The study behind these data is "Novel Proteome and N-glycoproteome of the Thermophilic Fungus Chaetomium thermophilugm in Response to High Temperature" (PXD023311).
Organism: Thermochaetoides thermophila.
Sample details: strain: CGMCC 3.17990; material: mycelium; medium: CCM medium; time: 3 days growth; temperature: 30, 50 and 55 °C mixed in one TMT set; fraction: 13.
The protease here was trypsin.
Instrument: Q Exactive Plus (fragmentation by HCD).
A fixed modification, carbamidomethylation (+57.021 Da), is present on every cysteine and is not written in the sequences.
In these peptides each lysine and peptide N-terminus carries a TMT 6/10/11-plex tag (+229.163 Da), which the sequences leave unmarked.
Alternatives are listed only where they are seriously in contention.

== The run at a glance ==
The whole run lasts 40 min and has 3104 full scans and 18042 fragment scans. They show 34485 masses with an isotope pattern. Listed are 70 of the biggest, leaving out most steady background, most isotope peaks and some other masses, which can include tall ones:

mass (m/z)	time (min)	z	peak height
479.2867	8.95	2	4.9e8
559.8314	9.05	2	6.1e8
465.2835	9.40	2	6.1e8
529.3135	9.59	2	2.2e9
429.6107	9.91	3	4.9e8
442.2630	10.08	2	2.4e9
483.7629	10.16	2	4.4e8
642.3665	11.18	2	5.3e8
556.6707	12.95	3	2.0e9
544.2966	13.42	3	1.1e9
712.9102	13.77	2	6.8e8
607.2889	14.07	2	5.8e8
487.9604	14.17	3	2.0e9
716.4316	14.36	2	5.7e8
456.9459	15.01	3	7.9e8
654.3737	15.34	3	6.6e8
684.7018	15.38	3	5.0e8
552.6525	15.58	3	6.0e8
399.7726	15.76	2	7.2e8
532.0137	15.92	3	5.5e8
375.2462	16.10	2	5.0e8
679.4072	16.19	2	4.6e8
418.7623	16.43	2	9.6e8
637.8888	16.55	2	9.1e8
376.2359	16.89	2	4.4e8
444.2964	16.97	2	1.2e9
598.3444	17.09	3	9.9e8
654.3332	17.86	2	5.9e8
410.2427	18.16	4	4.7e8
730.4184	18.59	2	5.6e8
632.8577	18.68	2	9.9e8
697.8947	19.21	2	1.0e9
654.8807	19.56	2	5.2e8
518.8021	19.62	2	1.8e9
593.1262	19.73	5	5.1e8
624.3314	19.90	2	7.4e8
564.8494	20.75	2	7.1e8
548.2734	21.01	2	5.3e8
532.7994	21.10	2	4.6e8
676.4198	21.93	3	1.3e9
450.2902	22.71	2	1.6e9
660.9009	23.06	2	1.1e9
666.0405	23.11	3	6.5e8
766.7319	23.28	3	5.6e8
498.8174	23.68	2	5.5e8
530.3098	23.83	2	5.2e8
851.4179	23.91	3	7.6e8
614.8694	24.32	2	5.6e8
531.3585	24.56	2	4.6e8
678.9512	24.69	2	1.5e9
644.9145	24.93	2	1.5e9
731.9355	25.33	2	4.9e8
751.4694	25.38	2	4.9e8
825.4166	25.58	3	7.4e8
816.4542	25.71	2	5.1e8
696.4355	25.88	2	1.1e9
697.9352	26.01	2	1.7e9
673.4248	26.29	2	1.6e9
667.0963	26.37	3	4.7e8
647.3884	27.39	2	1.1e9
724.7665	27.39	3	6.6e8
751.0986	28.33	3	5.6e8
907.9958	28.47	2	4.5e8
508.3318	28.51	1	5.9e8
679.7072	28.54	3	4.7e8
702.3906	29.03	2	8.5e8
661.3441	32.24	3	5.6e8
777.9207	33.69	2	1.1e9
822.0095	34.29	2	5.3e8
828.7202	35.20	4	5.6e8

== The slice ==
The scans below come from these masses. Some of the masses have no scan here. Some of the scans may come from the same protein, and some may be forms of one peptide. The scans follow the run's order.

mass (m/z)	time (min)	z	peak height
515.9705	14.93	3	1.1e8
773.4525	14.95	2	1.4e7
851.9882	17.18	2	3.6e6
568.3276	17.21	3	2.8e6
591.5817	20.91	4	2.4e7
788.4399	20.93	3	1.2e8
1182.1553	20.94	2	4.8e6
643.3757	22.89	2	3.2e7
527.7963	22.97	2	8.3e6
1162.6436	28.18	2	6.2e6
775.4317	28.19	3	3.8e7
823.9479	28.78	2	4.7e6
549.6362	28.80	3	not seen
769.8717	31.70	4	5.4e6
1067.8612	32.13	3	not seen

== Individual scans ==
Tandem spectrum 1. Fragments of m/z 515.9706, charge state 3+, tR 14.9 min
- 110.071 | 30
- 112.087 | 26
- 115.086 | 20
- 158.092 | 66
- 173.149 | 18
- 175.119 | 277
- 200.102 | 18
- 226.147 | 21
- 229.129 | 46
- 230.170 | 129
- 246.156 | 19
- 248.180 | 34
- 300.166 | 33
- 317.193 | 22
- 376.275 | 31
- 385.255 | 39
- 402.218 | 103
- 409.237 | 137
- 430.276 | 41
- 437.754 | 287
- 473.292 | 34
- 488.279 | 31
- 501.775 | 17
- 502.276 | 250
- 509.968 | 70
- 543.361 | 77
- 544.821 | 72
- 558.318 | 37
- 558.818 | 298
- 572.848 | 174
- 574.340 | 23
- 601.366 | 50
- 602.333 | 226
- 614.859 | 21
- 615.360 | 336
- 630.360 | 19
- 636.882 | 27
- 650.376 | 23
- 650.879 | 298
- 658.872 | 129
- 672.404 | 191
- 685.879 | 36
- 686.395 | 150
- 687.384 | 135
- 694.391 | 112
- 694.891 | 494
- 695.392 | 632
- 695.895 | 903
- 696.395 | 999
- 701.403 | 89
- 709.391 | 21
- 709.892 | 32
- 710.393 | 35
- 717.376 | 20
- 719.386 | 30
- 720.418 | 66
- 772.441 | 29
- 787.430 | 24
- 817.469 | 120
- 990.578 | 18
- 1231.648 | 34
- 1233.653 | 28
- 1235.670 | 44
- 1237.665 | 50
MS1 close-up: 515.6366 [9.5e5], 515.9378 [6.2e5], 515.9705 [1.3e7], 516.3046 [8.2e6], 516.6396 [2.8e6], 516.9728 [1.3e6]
Peak labels:
y1 +R 175.119
y2 +A 246.156
y3 +A 317.193
y4 +L 430.276
y5 +I 543.361
y6 +E 672.404
y7 +D 787.430
y8++ +K 572.848
y9++ +D 630.360
b2 +GD 402.218
b4++ +KD 437.754
b5++ +E 502.276
b6++ +I 558.818
b7++ +L 615.360
b8++ +A 650.879
b9++ +A 686.395
y1-NH3 158.092
y2-NH3 229.129
y3-NH3 300.166
precursor-H2O+++ 509.968
internal KDE 602.333
imm. R-NH3 112.087
tag ion 230.170
Interpretation: GDKDEILAAR
Confidence: 99%
Source protein: Xaa-Pro aminopeptidase (CTHT_0021370, G0S3I4, Chaetomium thermophilum)

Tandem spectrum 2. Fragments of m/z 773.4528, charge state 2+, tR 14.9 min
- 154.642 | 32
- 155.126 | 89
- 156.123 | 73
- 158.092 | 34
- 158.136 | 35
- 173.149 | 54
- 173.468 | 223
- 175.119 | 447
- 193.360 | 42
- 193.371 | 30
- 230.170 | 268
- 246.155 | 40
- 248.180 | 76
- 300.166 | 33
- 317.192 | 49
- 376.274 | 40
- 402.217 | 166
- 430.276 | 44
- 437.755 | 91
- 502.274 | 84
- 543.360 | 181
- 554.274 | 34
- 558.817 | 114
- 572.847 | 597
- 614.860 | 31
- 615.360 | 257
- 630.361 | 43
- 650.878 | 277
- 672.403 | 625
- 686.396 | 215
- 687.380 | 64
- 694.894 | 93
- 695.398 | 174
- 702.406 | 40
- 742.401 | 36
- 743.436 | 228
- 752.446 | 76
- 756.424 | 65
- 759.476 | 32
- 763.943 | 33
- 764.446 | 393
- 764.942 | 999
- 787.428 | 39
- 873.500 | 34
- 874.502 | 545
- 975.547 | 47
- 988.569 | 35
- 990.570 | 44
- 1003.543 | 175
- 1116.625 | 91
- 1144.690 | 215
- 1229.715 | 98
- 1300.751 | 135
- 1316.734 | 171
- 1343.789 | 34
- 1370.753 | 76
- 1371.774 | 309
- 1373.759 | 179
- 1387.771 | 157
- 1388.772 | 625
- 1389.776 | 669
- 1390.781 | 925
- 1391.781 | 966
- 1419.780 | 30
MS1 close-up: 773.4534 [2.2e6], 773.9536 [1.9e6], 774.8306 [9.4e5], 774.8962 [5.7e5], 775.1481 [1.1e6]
The same neutral mass as scan 1, in a different charge state and at about the same time. Recurring here: scan 1's y2, y3, y4, y5, y6, y7, y8++ and y9++.
Peak labels:
y1 +R 175.119
y2 +A 246.155
y3 +A 317.192
y4 +L 430.276
y5 +I 543.360
y6 +E 672.403
y7 +D 787.428
y8 +K 1144.690
y8++ 572.847
y9++ +D 630.361
b2 +GD 402.217
b3 +K 759.476
b4 +D 874.502
b5 +E 1003.543
b5++ 502.274
b6 +I 1116.625
b6++ 558.817
b7 +L 1229.715
b7++ 615.360
b8 +A 1300.751
b8++ 650.878
b9 +A 1371.774
b9++ 686.396
y1-NH3 158.092
y3-NH3 300.166
a5 975.547
a9 1343.789
precursor-H2O++ 764.446
precursor-NH3++ 764.942
tag ion 230.170
Interpretation: GDKDEILAAR
Confidence: 99%
Source protein: Xaa-Pro aminopeptidase (CTHT_0021370, G0S3I4, Chaetomium thermophilum)

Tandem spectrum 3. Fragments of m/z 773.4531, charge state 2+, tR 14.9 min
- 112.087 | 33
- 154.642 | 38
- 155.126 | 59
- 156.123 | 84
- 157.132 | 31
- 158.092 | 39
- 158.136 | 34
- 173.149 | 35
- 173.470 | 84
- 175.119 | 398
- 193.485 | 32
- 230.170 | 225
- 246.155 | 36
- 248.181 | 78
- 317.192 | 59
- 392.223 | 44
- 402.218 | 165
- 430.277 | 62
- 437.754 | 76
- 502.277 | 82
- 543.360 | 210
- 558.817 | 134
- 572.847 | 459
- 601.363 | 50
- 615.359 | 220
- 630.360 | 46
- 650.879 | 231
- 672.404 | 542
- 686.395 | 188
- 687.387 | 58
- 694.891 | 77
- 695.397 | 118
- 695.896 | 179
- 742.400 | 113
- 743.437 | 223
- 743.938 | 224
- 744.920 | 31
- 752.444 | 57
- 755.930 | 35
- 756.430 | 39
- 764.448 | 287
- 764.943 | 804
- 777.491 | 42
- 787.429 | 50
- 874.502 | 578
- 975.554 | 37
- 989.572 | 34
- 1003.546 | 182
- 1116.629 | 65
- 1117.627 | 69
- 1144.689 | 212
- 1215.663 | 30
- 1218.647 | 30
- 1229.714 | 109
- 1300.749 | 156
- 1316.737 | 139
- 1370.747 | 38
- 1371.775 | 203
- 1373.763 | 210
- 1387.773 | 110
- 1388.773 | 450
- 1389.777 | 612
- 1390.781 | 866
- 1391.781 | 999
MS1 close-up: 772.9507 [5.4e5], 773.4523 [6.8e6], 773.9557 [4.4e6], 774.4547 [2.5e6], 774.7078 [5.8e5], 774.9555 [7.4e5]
The same precursor as scan 2 and at about the same time. Recurring here: that scan's y3, y4, y5, y6, y7, y8, y8++ and y9++.
Peak labels:
y1 +R 175.119
y2 +A 246.155
y3 +A 317.192
y4 +L 430.277
y5 +I 543.360
y6 +E 672.404
y7 +D 787.429
y8 +K 1144.689
y8++ 572.847
y9++ +D 630.360
b2 +GD 402.218
b4 +KD 874.502
b5 +E 1003.546
b5++ 502.277
b6 +I 1116.629
b6++ 558.817
b7 +L 1229.714
b7++ 615.359
b8 +A 1300.749
b8++ 650.879
b9 +A 1371.775
b9++ 686.395
y1-NH3 158.092
a5 975.554
precursor-H2O++ 764.448
precursor-NH3++ 764.943
imm. R-NH3 112.087
tag ion 230.170
b6 iso1 1117.627
Interpretation: GDKDEILAAR
Confidence: 99%
Source protein: Xaa-Pro aminopeptidase (CTHT_0021370, G0S3I4, Chaetomium thermophilum)

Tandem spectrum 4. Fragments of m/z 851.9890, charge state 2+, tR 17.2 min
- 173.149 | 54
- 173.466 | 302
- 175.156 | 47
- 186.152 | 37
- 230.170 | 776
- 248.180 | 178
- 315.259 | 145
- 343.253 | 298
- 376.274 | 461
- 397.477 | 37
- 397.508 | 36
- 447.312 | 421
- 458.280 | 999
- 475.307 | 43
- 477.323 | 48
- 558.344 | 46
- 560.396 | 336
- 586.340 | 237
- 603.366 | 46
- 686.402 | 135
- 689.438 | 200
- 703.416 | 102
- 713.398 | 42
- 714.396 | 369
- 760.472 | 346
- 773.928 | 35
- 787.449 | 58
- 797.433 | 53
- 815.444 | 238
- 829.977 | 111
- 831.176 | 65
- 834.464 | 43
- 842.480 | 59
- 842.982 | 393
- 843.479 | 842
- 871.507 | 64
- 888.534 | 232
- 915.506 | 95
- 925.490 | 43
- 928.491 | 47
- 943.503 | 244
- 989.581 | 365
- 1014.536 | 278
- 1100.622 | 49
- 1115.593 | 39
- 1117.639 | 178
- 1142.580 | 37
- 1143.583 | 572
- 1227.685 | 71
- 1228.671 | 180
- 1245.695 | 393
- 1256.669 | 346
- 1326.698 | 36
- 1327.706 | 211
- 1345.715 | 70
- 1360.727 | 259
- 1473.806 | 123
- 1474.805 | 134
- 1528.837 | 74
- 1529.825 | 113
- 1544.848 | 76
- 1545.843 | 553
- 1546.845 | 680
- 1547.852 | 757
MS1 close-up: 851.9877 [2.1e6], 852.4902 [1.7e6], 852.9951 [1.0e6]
Peak labels:
y1 +K 376.274
y2 +A 447.312
y3 +I 560.396
y4 +E 689.438
y5 +A 760.472
y6 +Q 888.534
y7 +T 989.581
y8 +Q 1117.639
y9 +Q 1245.695
y10 +D 1360.727
b1 +L 343.253
b2 +D 458.280
b3 +Q 586.340
b4 +Q 714.396
b5 +T 815.444
b6 +Q 943.503
b7 +A 1014.536
b8 +E 1143.583
b9 +I 1256.669
b10 +A 1327.706
y6-NH3 871.507
y8-NH3 1100.622
y9-H2O 1227.685
y9-NH3 1228.671
b5-H2O 797.433
b6-H2O 925.490
a1 315.259
a3 558.344
a4 686.402
a5 787.449
a6 915.506
a8 1115.593
precursor-H2O++ 842.982
precursor-NH3++ 843.479
tag ion 230.170
Interpretation: LDQQTQAEIAK
Confidence: 99%
Source protein: Calponin-homology (CH) domain-containing protein (CTHT_0005040, G0RY14, Chaetomium thermophilum)

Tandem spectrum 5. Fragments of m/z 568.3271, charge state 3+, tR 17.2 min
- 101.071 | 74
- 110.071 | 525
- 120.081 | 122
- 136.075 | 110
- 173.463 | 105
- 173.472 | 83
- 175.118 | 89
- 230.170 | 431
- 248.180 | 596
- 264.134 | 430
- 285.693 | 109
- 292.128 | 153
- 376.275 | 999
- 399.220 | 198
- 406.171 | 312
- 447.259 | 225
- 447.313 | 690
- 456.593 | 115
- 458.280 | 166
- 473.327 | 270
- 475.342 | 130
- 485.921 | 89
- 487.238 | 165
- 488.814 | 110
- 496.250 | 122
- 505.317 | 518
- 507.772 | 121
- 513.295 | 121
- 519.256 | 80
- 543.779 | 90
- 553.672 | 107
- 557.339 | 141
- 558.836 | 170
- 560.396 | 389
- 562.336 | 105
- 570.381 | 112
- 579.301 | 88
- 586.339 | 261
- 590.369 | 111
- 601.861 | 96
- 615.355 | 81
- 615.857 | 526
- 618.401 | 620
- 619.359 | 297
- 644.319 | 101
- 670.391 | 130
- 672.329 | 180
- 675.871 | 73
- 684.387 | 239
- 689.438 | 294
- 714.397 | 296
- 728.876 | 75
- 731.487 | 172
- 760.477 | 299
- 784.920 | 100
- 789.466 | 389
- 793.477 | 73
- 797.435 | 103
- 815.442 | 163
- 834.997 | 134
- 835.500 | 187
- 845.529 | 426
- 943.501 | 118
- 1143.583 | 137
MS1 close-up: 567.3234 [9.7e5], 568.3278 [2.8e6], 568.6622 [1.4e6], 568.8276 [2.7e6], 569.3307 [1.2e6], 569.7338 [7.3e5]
The same neutral mass as scan 4, in a different charge state and at about the same time. Recurring here: scan 4's b5, b6, b8, y1, y2, y3, y4 and y5.
Peak labels:
y1 +K 376.275
y2 +A 447.313
y3 +I 560.396
y4 +E 689.438
y5 +A 760.477
b2 +LD 458.280
b3 +Q 586.339
b4 +Q 714.397
b5 +T 815.442
b6 +Q 943.501
b8 +AE 1143.583
b5-H2O 797.435
imm. Q 101.071
tag ion 230.170
Interpretation: LDQQTQAEIAK
Confidence: 99%
Source protein: Calponin-homology (CH) domain-containing protein (CTHT_0005040, G0RY14, Chaetomium thermophilum)

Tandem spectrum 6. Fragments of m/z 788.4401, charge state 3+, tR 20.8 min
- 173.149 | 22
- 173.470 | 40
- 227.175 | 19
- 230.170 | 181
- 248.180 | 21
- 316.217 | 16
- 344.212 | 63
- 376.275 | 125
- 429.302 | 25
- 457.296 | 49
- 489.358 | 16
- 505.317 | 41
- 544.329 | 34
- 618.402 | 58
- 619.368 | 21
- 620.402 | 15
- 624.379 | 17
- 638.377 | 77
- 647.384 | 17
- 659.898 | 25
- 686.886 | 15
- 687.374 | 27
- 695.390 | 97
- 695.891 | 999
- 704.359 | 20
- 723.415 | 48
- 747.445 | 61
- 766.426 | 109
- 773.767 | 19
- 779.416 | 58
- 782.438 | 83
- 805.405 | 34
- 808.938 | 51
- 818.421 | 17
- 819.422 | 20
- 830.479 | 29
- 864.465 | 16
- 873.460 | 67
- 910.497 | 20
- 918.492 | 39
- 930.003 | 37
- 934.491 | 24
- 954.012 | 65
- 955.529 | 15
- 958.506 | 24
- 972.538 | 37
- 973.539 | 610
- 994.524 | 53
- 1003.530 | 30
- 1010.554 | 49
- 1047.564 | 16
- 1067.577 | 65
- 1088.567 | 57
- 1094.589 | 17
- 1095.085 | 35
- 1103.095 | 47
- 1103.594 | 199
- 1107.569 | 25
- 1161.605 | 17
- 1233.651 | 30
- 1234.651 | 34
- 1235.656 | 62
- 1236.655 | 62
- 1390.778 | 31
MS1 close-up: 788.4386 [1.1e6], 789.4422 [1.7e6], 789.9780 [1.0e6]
Peak labels:
y1 +K 376.275
y2 +E 505.317
y3 +L 618.402
y4 +E 747.445
y6 +PE 973.539
y7 +D 1088.567
y8++ +K 723.415
y10++ +TI 830.479
y11++ +C 910.497
y12++ +S 954.012
y13++ +L 1010.554
b1 +N 344.212
b2 +L 457.296
b3 +S 544.329
b4 +C 704.359
b5 +T 805.405
b6 +I 918.492
b7++ +K 638.377
b8 +D 1390.778
b8++ 695.891
b10++ +PE 808.938
b11++ +E 873.460
b12++ +L 930.003
b13++ +E 994.524
y6-H2O 955.529
b8-H2O++ 686.886
b8-NH3++ 687.374
a1 316.217
a2 429.302
precursor-H2O+++ 782.438
tag ion 230.170
Interpretation: NLSCTIKDPEELEK
Confidence: 99%
Source protein: Xaa-Pro aminopeptidase (CTHT_0021370, G0S3I4, Chaetomium thermophilum)

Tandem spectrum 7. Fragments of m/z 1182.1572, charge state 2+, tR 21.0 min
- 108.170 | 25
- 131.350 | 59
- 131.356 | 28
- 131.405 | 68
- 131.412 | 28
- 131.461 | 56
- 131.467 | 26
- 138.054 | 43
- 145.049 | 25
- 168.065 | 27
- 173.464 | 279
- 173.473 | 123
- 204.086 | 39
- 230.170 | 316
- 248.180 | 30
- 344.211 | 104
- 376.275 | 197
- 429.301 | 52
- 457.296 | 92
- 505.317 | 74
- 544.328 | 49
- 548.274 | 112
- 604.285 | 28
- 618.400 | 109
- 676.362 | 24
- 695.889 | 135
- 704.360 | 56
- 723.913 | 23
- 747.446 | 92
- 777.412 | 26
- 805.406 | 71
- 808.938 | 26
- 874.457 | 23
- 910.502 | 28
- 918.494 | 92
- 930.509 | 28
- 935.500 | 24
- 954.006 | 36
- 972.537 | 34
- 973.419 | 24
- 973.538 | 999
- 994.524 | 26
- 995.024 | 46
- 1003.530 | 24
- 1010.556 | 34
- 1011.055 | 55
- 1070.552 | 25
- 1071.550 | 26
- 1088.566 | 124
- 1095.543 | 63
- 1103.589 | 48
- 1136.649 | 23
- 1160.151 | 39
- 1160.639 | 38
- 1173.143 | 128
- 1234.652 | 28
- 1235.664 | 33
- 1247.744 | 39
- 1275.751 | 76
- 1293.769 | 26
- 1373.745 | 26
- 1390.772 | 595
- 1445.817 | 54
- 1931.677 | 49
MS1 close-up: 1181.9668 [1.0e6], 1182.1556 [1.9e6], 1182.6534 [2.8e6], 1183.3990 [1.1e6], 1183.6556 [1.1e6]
The same neutral mass as scan 6, at another charge and at about the same time. Recurring here: scan 6's y2, y3, y4, y6, y7, y11++, y12++ and y13++.
Peak labels:
y1 +K 376.275
y2 +E 505.317
y3 +L 618.400
y4 +E 747.446
y6 +PE 973.538
y7 +D 1088.566
y8 +K 1445.817
y11++ +CTI 910.502
y12++ +S 954.006
y13++ +L 1010.556
b1 +N 344.211
b2 +L 457.296
b3 +S 544.328
b4 +C 704.360
b5 +T 805.406
b6 +I 918.494
b7 +K 1275.751
b8 +D 1390.772
b8++ 695.889
b10++ +PE 808.938
b13++ +ELE 994.524
y7-H2O 1070.552
b8-NH3 1373.745
a2 429.301
a4 676.362
a5 777.412
a7 1247.744
precursor-H2O++ 1173.143
tag ion 230.170
b13++ iso1 995.024
y13++ iso1 1011.055
y7-H2O iso1 1071.550
Interpretation: NLSCTIKDPEELEK
Confidence: 99%
Source protein: Xaa-Pro aminopeptidase (CTHT_0021370, G0S3I4, Chaetomium thermophilum)

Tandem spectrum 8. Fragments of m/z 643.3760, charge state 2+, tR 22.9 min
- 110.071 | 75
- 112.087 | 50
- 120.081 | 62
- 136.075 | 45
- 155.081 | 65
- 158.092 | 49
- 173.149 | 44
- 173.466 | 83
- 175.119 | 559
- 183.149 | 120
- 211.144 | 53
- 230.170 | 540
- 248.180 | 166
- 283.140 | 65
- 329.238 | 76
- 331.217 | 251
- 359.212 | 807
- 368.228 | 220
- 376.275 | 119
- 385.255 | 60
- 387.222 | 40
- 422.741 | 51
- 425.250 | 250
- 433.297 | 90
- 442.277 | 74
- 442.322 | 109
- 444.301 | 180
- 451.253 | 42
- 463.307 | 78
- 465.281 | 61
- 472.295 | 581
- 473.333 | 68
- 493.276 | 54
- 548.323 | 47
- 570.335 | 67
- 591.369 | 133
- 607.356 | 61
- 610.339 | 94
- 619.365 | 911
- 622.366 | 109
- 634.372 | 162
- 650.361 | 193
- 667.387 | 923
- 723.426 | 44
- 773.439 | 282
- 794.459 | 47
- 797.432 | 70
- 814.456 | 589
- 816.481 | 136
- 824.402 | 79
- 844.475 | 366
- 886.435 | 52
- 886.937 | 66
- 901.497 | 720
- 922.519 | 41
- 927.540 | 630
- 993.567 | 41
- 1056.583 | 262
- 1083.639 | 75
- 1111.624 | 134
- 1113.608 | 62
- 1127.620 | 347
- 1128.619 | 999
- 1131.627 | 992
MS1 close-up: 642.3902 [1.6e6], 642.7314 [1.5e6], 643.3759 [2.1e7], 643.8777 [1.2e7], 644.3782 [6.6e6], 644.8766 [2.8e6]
Peak labels:
y1 +R 175.119
y3 +PI 385.255
y4 +G 442.277
y6 +GA 570.335
y7 +P 667.387
y8 +F 814.456
y9 +I 927.540
b1 +E 359.212
b2 +I 472.295
b3 +F 619.365
b5 +PG 773.439
b6 +A 844.475
b7 +G 901.497
b9 +PI 1111.624
y1-NH3 158.092
y3-NH3 368.228
y4-NH3 425.250
y7-NH3 650.361
y8-NH3 797.432
a1 331.217
a2 444.301
a3 591.369
a6 816.481
a9 1083.639
precursor-H2O++ 634.372
internal PG 155.081
internal PI-CO 183.149
internal PI 211.144
internal PGAG 283.140
internal PGAGPI 493.276
imm. R-NH3 112.087
imm. F 120.081
tag ion 230.170
Interpretation: EIFPGAGPIR
Confidence: 99%
Source protein: RNA binding protein (CTHT_0023360, G0S4S5, Chaetomium thermophilum)

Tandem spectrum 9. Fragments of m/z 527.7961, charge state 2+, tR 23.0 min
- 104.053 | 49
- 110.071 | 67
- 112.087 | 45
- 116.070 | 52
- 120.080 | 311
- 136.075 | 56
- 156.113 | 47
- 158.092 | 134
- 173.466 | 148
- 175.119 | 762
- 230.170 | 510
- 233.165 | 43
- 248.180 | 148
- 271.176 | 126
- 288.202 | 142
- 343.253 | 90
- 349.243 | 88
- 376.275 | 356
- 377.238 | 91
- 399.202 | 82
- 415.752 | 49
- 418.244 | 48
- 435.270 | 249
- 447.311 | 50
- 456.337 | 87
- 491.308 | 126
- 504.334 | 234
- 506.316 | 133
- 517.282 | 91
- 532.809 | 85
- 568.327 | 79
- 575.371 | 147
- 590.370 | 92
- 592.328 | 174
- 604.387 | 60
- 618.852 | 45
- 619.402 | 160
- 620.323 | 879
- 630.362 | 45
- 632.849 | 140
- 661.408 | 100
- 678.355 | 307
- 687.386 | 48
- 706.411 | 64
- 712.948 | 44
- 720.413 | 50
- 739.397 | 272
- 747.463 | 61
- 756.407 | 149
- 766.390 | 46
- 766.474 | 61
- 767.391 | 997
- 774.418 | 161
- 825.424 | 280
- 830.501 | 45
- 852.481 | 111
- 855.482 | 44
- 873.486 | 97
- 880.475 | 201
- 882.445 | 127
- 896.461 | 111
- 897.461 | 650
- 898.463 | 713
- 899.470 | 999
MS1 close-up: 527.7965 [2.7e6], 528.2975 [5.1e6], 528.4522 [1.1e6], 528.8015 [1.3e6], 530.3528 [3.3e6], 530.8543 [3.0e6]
Peak labels:
y1 +R 175.119
y2 +I 288.202
y3 +F 435.270
y6 +GGE 678.355
b1 +F 377.238
b4 +GGE 620.323
b5 +F 767.391
b6 +I 880.475
y1-NH3 158.092
y2-NH3 271.176
y3-NH3 418.244
a1 349.243
a4 592.328
a5 739.397
a6 852.481
imm. R-NH3 112.087
imm. F 120.080
tag ion 230.170
Interpretation: FGGEFIR
Confidence: 90%
Source protein: ATP-dependent DNA helicase II subunit 1 (CTHT_0032510, G0S575, Chaetomium thermophilum)

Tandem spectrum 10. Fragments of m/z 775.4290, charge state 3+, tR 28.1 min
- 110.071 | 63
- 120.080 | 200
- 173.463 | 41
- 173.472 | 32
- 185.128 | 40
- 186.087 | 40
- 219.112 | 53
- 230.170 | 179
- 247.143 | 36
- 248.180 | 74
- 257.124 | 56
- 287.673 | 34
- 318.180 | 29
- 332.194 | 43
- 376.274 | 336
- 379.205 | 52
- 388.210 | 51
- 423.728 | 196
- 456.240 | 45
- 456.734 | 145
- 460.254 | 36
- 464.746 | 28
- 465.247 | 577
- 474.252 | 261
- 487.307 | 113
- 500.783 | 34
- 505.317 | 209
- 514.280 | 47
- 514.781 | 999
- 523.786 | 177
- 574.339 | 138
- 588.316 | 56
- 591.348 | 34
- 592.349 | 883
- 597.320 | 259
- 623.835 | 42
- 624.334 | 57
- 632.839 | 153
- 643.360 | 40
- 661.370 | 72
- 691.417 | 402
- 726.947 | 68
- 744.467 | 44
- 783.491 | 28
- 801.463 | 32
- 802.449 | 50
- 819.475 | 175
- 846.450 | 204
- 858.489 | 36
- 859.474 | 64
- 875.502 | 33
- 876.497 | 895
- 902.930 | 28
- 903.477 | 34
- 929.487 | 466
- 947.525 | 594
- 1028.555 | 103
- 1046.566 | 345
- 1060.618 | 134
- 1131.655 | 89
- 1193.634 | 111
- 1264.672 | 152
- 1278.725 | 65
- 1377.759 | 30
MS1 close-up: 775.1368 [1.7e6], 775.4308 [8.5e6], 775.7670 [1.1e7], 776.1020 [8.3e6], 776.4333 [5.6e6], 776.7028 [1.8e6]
Peak labels:
y1 +K 376.274
y2 +E 505.317
y3 +S 592.349
y4 +V 691.417
y5 +Q 819.475
y6 +G 876.497
y7 +A 947.525
y8 +I 1060.618
y9 +A 1131.655
y10 +F 1278.725
b3 +ASV 487.307
b4 +S 574.339
b5 +S 661.370
b7 +NA 846.450
b9 +TV 1046.566
b10 +F 1193.634
b11 +A 1264.672
b12 +I 1377.759
y3-H2O++ 287.673
y5-H2O 801.463
y5-NH3 802.449
y6-H2O 858.489
y6-NH3 859.474
b5-H2O 643.360
b8-H2O 929.487
b9-H2O 1028.555
internal AI 185.128
internal NA 186.087
internal FA 219.112
internal VF 247.143
internal AGQ 257.124
internal VFA 318.180
internal FAI 332.194
imm. F 120.080
tag ion 230.170
Interpretation: ASVSSNATVFAIAGQVSEK
Confidence: 99%
Source protein: Xaa-Pro aminopeptidase (CTHT_0021370, G0S3I4, Chaetomium thermophilum)

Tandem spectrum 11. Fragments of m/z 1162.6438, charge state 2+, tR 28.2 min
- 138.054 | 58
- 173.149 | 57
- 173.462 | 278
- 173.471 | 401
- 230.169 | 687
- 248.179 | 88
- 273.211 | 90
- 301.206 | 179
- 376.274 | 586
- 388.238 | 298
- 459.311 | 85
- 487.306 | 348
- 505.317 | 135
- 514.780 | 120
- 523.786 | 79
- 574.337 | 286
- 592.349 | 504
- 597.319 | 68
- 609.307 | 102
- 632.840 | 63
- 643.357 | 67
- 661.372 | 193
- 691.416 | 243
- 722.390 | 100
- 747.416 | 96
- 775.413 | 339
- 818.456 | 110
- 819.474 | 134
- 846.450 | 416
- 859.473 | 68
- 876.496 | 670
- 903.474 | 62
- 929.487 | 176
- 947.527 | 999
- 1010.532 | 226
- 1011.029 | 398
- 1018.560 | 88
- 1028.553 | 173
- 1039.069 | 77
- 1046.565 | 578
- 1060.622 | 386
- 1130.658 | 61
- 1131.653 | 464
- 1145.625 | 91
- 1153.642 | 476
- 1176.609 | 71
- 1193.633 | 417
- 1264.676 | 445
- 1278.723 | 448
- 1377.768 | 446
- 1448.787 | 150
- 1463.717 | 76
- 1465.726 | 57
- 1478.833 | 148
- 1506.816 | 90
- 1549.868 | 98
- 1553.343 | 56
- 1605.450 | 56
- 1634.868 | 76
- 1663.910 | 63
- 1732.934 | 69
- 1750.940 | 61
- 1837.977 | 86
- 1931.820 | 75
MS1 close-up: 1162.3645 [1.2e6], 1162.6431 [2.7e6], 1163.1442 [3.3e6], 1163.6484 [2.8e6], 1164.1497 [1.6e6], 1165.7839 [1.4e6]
The same neutral mass as scan 10, at another charge and at about the same time. The peaks in common include that scan's y3, y4, y5, y6, y7, y8, y9 and y10.
Peak labels:
y1 +K 376.274
y2 +E 505.317
y3 +S 592.349
y4 +V 691.416
y5 +Q 819.474
y6 +G 876.496
y7 +A 947.527
y8 +I 1060.622
y9 +A 1131.653
y10 +F 1278.723
y12 +TV 1478.833
y13 +A 1549.868
y14 +N 1663.910
y15 +S 1750.940
y16 +S 1837.977
b1 +A 301.206
b2 +S 388.238
b3 +V 487.306
b4 +S 574.337
b5 +S 661.372
b6 +N 775.413
b7 +A 846.450
b9 +TV 1046.565
b10 +F 1193.633
b11 +A 1264.676
b13 +IA 1448.787
b16 +GQV 1732.934
y6-NH3 859.473
b5-H2O 643.357
b8-H2O 929.487
b9-H2O 1028.553
b10-NH3 1176.609
a1 273.211
a3 459.311
a6 747.416
a7 818.456
precursor-H2O++ 1153.642
tag ion 230.169
Interpretation: ASVSSNATVFAIAGQVSEK
Confidence: 99%
Source protein: Xaa-Pro aminopeptidase (CTHT_0021370, G0S3I4, Chaetomium thermophilum)

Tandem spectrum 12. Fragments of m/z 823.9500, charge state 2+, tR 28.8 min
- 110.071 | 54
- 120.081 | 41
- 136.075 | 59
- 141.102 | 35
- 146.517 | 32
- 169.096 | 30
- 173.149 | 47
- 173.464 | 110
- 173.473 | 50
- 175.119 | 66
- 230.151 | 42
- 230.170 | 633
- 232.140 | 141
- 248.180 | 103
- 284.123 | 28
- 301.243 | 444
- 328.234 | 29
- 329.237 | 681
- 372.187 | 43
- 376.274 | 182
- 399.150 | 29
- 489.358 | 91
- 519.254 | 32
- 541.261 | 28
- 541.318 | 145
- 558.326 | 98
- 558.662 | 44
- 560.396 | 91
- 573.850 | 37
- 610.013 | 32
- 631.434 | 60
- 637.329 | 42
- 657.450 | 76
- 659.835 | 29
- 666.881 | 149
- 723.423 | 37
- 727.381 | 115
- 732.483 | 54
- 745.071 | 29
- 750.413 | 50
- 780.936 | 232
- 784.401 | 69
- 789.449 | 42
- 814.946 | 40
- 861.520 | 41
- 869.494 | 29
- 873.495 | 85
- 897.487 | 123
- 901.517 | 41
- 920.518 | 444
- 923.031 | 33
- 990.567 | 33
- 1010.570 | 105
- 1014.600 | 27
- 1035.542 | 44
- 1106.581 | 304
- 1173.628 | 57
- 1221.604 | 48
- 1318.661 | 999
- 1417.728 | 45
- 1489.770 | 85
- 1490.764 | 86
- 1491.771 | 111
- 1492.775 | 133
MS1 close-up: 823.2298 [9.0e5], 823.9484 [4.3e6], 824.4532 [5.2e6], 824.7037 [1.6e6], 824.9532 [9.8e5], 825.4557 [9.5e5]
Peak labels:
y1 +R 175.119
y2 +G 232.140
y5 +YLE 637.329
y6 +L 750.413
y8 +GI 920.518
y9 +N(deam) 1035.542
y10 +A 1106.581
y11 +D 1221.604
y12 +P 1318.661
y12++ 659.835
b1 +V 329.237
b3 +PD 541.318
b5 +AN(deam) 727.381
b6 +G 784.401
b7 +I 897.487
b8 +L 1010.570
b9 +Y 1173.628
a1 301.243
a7 869.494
precursor-H2O++ 814.946
internal PDA 284.123
internal PDAN(deam) 399.150
imm. Y 136.075
tag ion 230.170
Interpretation: VPDAN(deam)GILYLEGR
Confidence: 99%
Source protein: Xaa-Pro aminopeptidase (CTHT_0021370, G0S3I4, Chaetomium thermophilum)

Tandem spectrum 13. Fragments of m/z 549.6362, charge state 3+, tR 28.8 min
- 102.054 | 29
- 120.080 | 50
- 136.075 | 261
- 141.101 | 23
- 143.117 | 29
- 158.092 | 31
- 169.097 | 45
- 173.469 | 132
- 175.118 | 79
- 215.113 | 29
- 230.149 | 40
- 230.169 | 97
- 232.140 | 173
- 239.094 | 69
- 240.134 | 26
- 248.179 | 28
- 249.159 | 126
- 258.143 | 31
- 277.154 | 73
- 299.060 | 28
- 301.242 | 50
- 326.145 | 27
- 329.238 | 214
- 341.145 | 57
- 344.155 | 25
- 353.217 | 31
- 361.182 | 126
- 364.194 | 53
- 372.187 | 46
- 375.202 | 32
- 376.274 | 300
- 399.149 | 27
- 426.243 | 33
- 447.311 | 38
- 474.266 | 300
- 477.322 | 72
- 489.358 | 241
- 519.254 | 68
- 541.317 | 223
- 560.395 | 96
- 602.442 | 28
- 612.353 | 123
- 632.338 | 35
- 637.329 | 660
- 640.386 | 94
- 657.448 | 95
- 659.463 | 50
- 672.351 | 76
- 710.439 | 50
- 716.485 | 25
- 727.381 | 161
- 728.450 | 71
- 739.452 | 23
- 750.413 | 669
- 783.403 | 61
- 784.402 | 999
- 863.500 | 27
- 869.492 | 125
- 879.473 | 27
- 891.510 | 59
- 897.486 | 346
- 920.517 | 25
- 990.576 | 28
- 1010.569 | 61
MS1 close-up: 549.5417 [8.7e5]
Same neutral mass as scan 12, at another charge and at about the same time. Shared peaks include scan 12's b6, b7, b8, y1, y2, y5, y6 and y8.
Peak labels:
y1 +R 175.118
y2 +G 232.140
y3 +E 361.182
y4 +L 474.266
y5 +Y 637.329
y6 +L 750.413
y7 +I 863.500
y8 +G 920.517
b1 +V 329.238
b3 +PD 541.317
b4 +A 612.353
b5 +N(deam) 727.381
b6 +G 784.402
b7 +I 897.486
b8 +L 1010.569
y1-NH3 158.092
y2-NH3 215.113
y3-NH3 344.155
b7-H2O 879.473
a1 301.242
a7 869.492
internal LY-CO 249.159
internal LY 277.154
internal PDAN(deam) 399.149
imm. E 102.054
imm. Y 136.075
tag ion 230.169
Interpretation: VPDAN(deam)GILYLEGR
Confidence: 99%
Source protein: Xaa-Pro aminopeptidase (CTHT_0021370, G0S3I4, Chaetomium thermophilum)

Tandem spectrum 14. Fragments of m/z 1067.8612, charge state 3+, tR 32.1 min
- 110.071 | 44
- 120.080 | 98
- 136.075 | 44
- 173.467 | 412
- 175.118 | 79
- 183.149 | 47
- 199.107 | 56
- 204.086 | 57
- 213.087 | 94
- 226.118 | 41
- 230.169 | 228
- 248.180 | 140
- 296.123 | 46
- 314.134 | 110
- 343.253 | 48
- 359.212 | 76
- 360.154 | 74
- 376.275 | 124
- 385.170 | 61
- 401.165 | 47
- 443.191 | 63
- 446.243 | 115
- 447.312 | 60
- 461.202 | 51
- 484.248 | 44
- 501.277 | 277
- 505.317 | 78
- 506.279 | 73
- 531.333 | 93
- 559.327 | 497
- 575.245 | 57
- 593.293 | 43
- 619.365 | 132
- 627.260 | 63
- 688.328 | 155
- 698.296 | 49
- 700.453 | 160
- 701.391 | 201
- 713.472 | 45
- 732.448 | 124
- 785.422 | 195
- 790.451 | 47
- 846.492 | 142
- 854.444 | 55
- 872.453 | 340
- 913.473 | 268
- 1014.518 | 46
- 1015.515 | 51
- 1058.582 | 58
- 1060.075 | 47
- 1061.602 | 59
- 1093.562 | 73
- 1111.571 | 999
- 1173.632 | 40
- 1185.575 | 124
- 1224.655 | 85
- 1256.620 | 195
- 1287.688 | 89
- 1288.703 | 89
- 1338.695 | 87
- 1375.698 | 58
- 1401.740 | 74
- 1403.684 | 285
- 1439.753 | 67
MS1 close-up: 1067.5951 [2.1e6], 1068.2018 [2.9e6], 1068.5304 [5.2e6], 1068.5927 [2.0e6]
Peak labels:
y1 +R 175.118
y4 +PQT 501.277
y6 +SL 701.391
y8 +PD 913.473
y9 +T 1014.518
y10 +P 1111.571
y11 +L 1224.655
y12 +N 1338.695
y13 +T 1439.753
b1 +E 359.212
b2 +S 446.243
b3 +I 559.327
b5 +PE 785.422
b6 +S 872.453
b9 +PTD 1185.575
b10 +A 1256.620
b11 +F 1403.684
y4-NH3 484.248
y10-H2O 1093.562
b6-H2O 854.444
a3 531.333
a11 1375.698
internal PT 199.107
internal PD 213.087
internal PQ 226.118
internal PES-H2O 296.123
internal PES 314.134
internal FPD 360.154
internal PTDA 385.170
internal SPTD 401.165
internal PDFT 461.202
internal PDFTN 575.245
internal PESPTD 627.260
internal PDFTNL 688.328
imm. F 120.080
tag ion 230.169
y9 iso1 1015.515
Interpretation: ESIPESPTDAFPDFTNLPTPDSLPQTR
Confidence: 99%
Source protein: RNA binding protein (CTHT_0023360, G0S4S5, Chaetomium thermophilum)
Further peaks fit a co-eluting peptide: EFLINPETGLGLDEK, 2+, precursor 1067.09. Ions: y1 376.275, y2 505.317, b2 506.279, b3 619.365, b4 732.448, y5 790.451, b5 846.492, y8 1061.602, b8 1173.632, y10 1287.688, y11 1401.740

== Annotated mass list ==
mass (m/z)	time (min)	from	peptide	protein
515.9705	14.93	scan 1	GDKDEILAAR	Xaa-Pro aminopeptidase (G0S3I4)
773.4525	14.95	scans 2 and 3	GDKDEILAAR	Xaa-Pro aminopeptidase (G0S3I4)
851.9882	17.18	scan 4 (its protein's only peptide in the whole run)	LDQQTQAEIAK	Calponin-homology (CH) domain-containing protein (G0RY14) (rests on one peptide)
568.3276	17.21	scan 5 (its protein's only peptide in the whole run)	LDQQTQAEIAK	Calponin-homology (CH) domain-containing protein (G0RY14) (rests on one peptide)
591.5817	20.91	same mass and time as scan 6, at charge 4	NLSCTIKDPEELEK	Xaa-Pro aminopeptidase (G0S3I4)
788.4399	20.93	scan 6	NLSCTIKDPEELEK	Xaa-Pro aminopeptidase (G0S3I4)
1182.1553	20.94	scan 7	NLSCTIKDPEELEK	Xaa-Pro aminopeptidase (G0S3I4)
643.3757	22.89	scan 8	EIFPGAGPIR	RNA binding protein (G0S4S5)
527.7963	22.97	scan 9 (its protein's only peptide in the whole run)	FGGEFIR	ATP-dependent DNA helicase II subunit 1 (G0S575) (rests on one peptide)
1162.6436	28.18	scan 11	ASVSSNATVFAIAGQVSEK	Xaa-Pro aminopeptidase (G0S3I4)
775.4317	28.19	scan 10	ASVSSNATVFAIAGQVSEK	Xaa-Pro aminopeptidase (G0S3I4)
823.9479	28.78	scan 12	VPDAN(deam)GILYLEGR	Xaa-Pro aminopeptidase (G0S3I4)
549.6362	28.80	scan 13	VPDAN(deam)GILYLEGR	Xaa-Pro aminopeptidase (G0S3I4)
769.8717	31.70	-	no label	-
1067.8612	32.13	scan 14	ESIPESPTDAFPDFTNLPTPDSLPQTR	RNA binding protein (G0S4S5)

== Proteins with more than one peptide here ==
- Scans 1, 2, 3, 6, 7, 10, 11, 12 and 13: 4 peptides of Xaa-Pro aminopeptidase (CTHT_0021370, G0S3I4, Chaetomium thermophilum). These scans cover residues 30-42, 135-153, 335-344 and 448-461 of its 466 residues.
- Scans 8 and 14: 2 peptides of RNA binding protein (CTHT_0023360, G0S4S5, Chaetomium thermophilum). These scans cover residues 115-141 and 509-518 of its 1192 residues.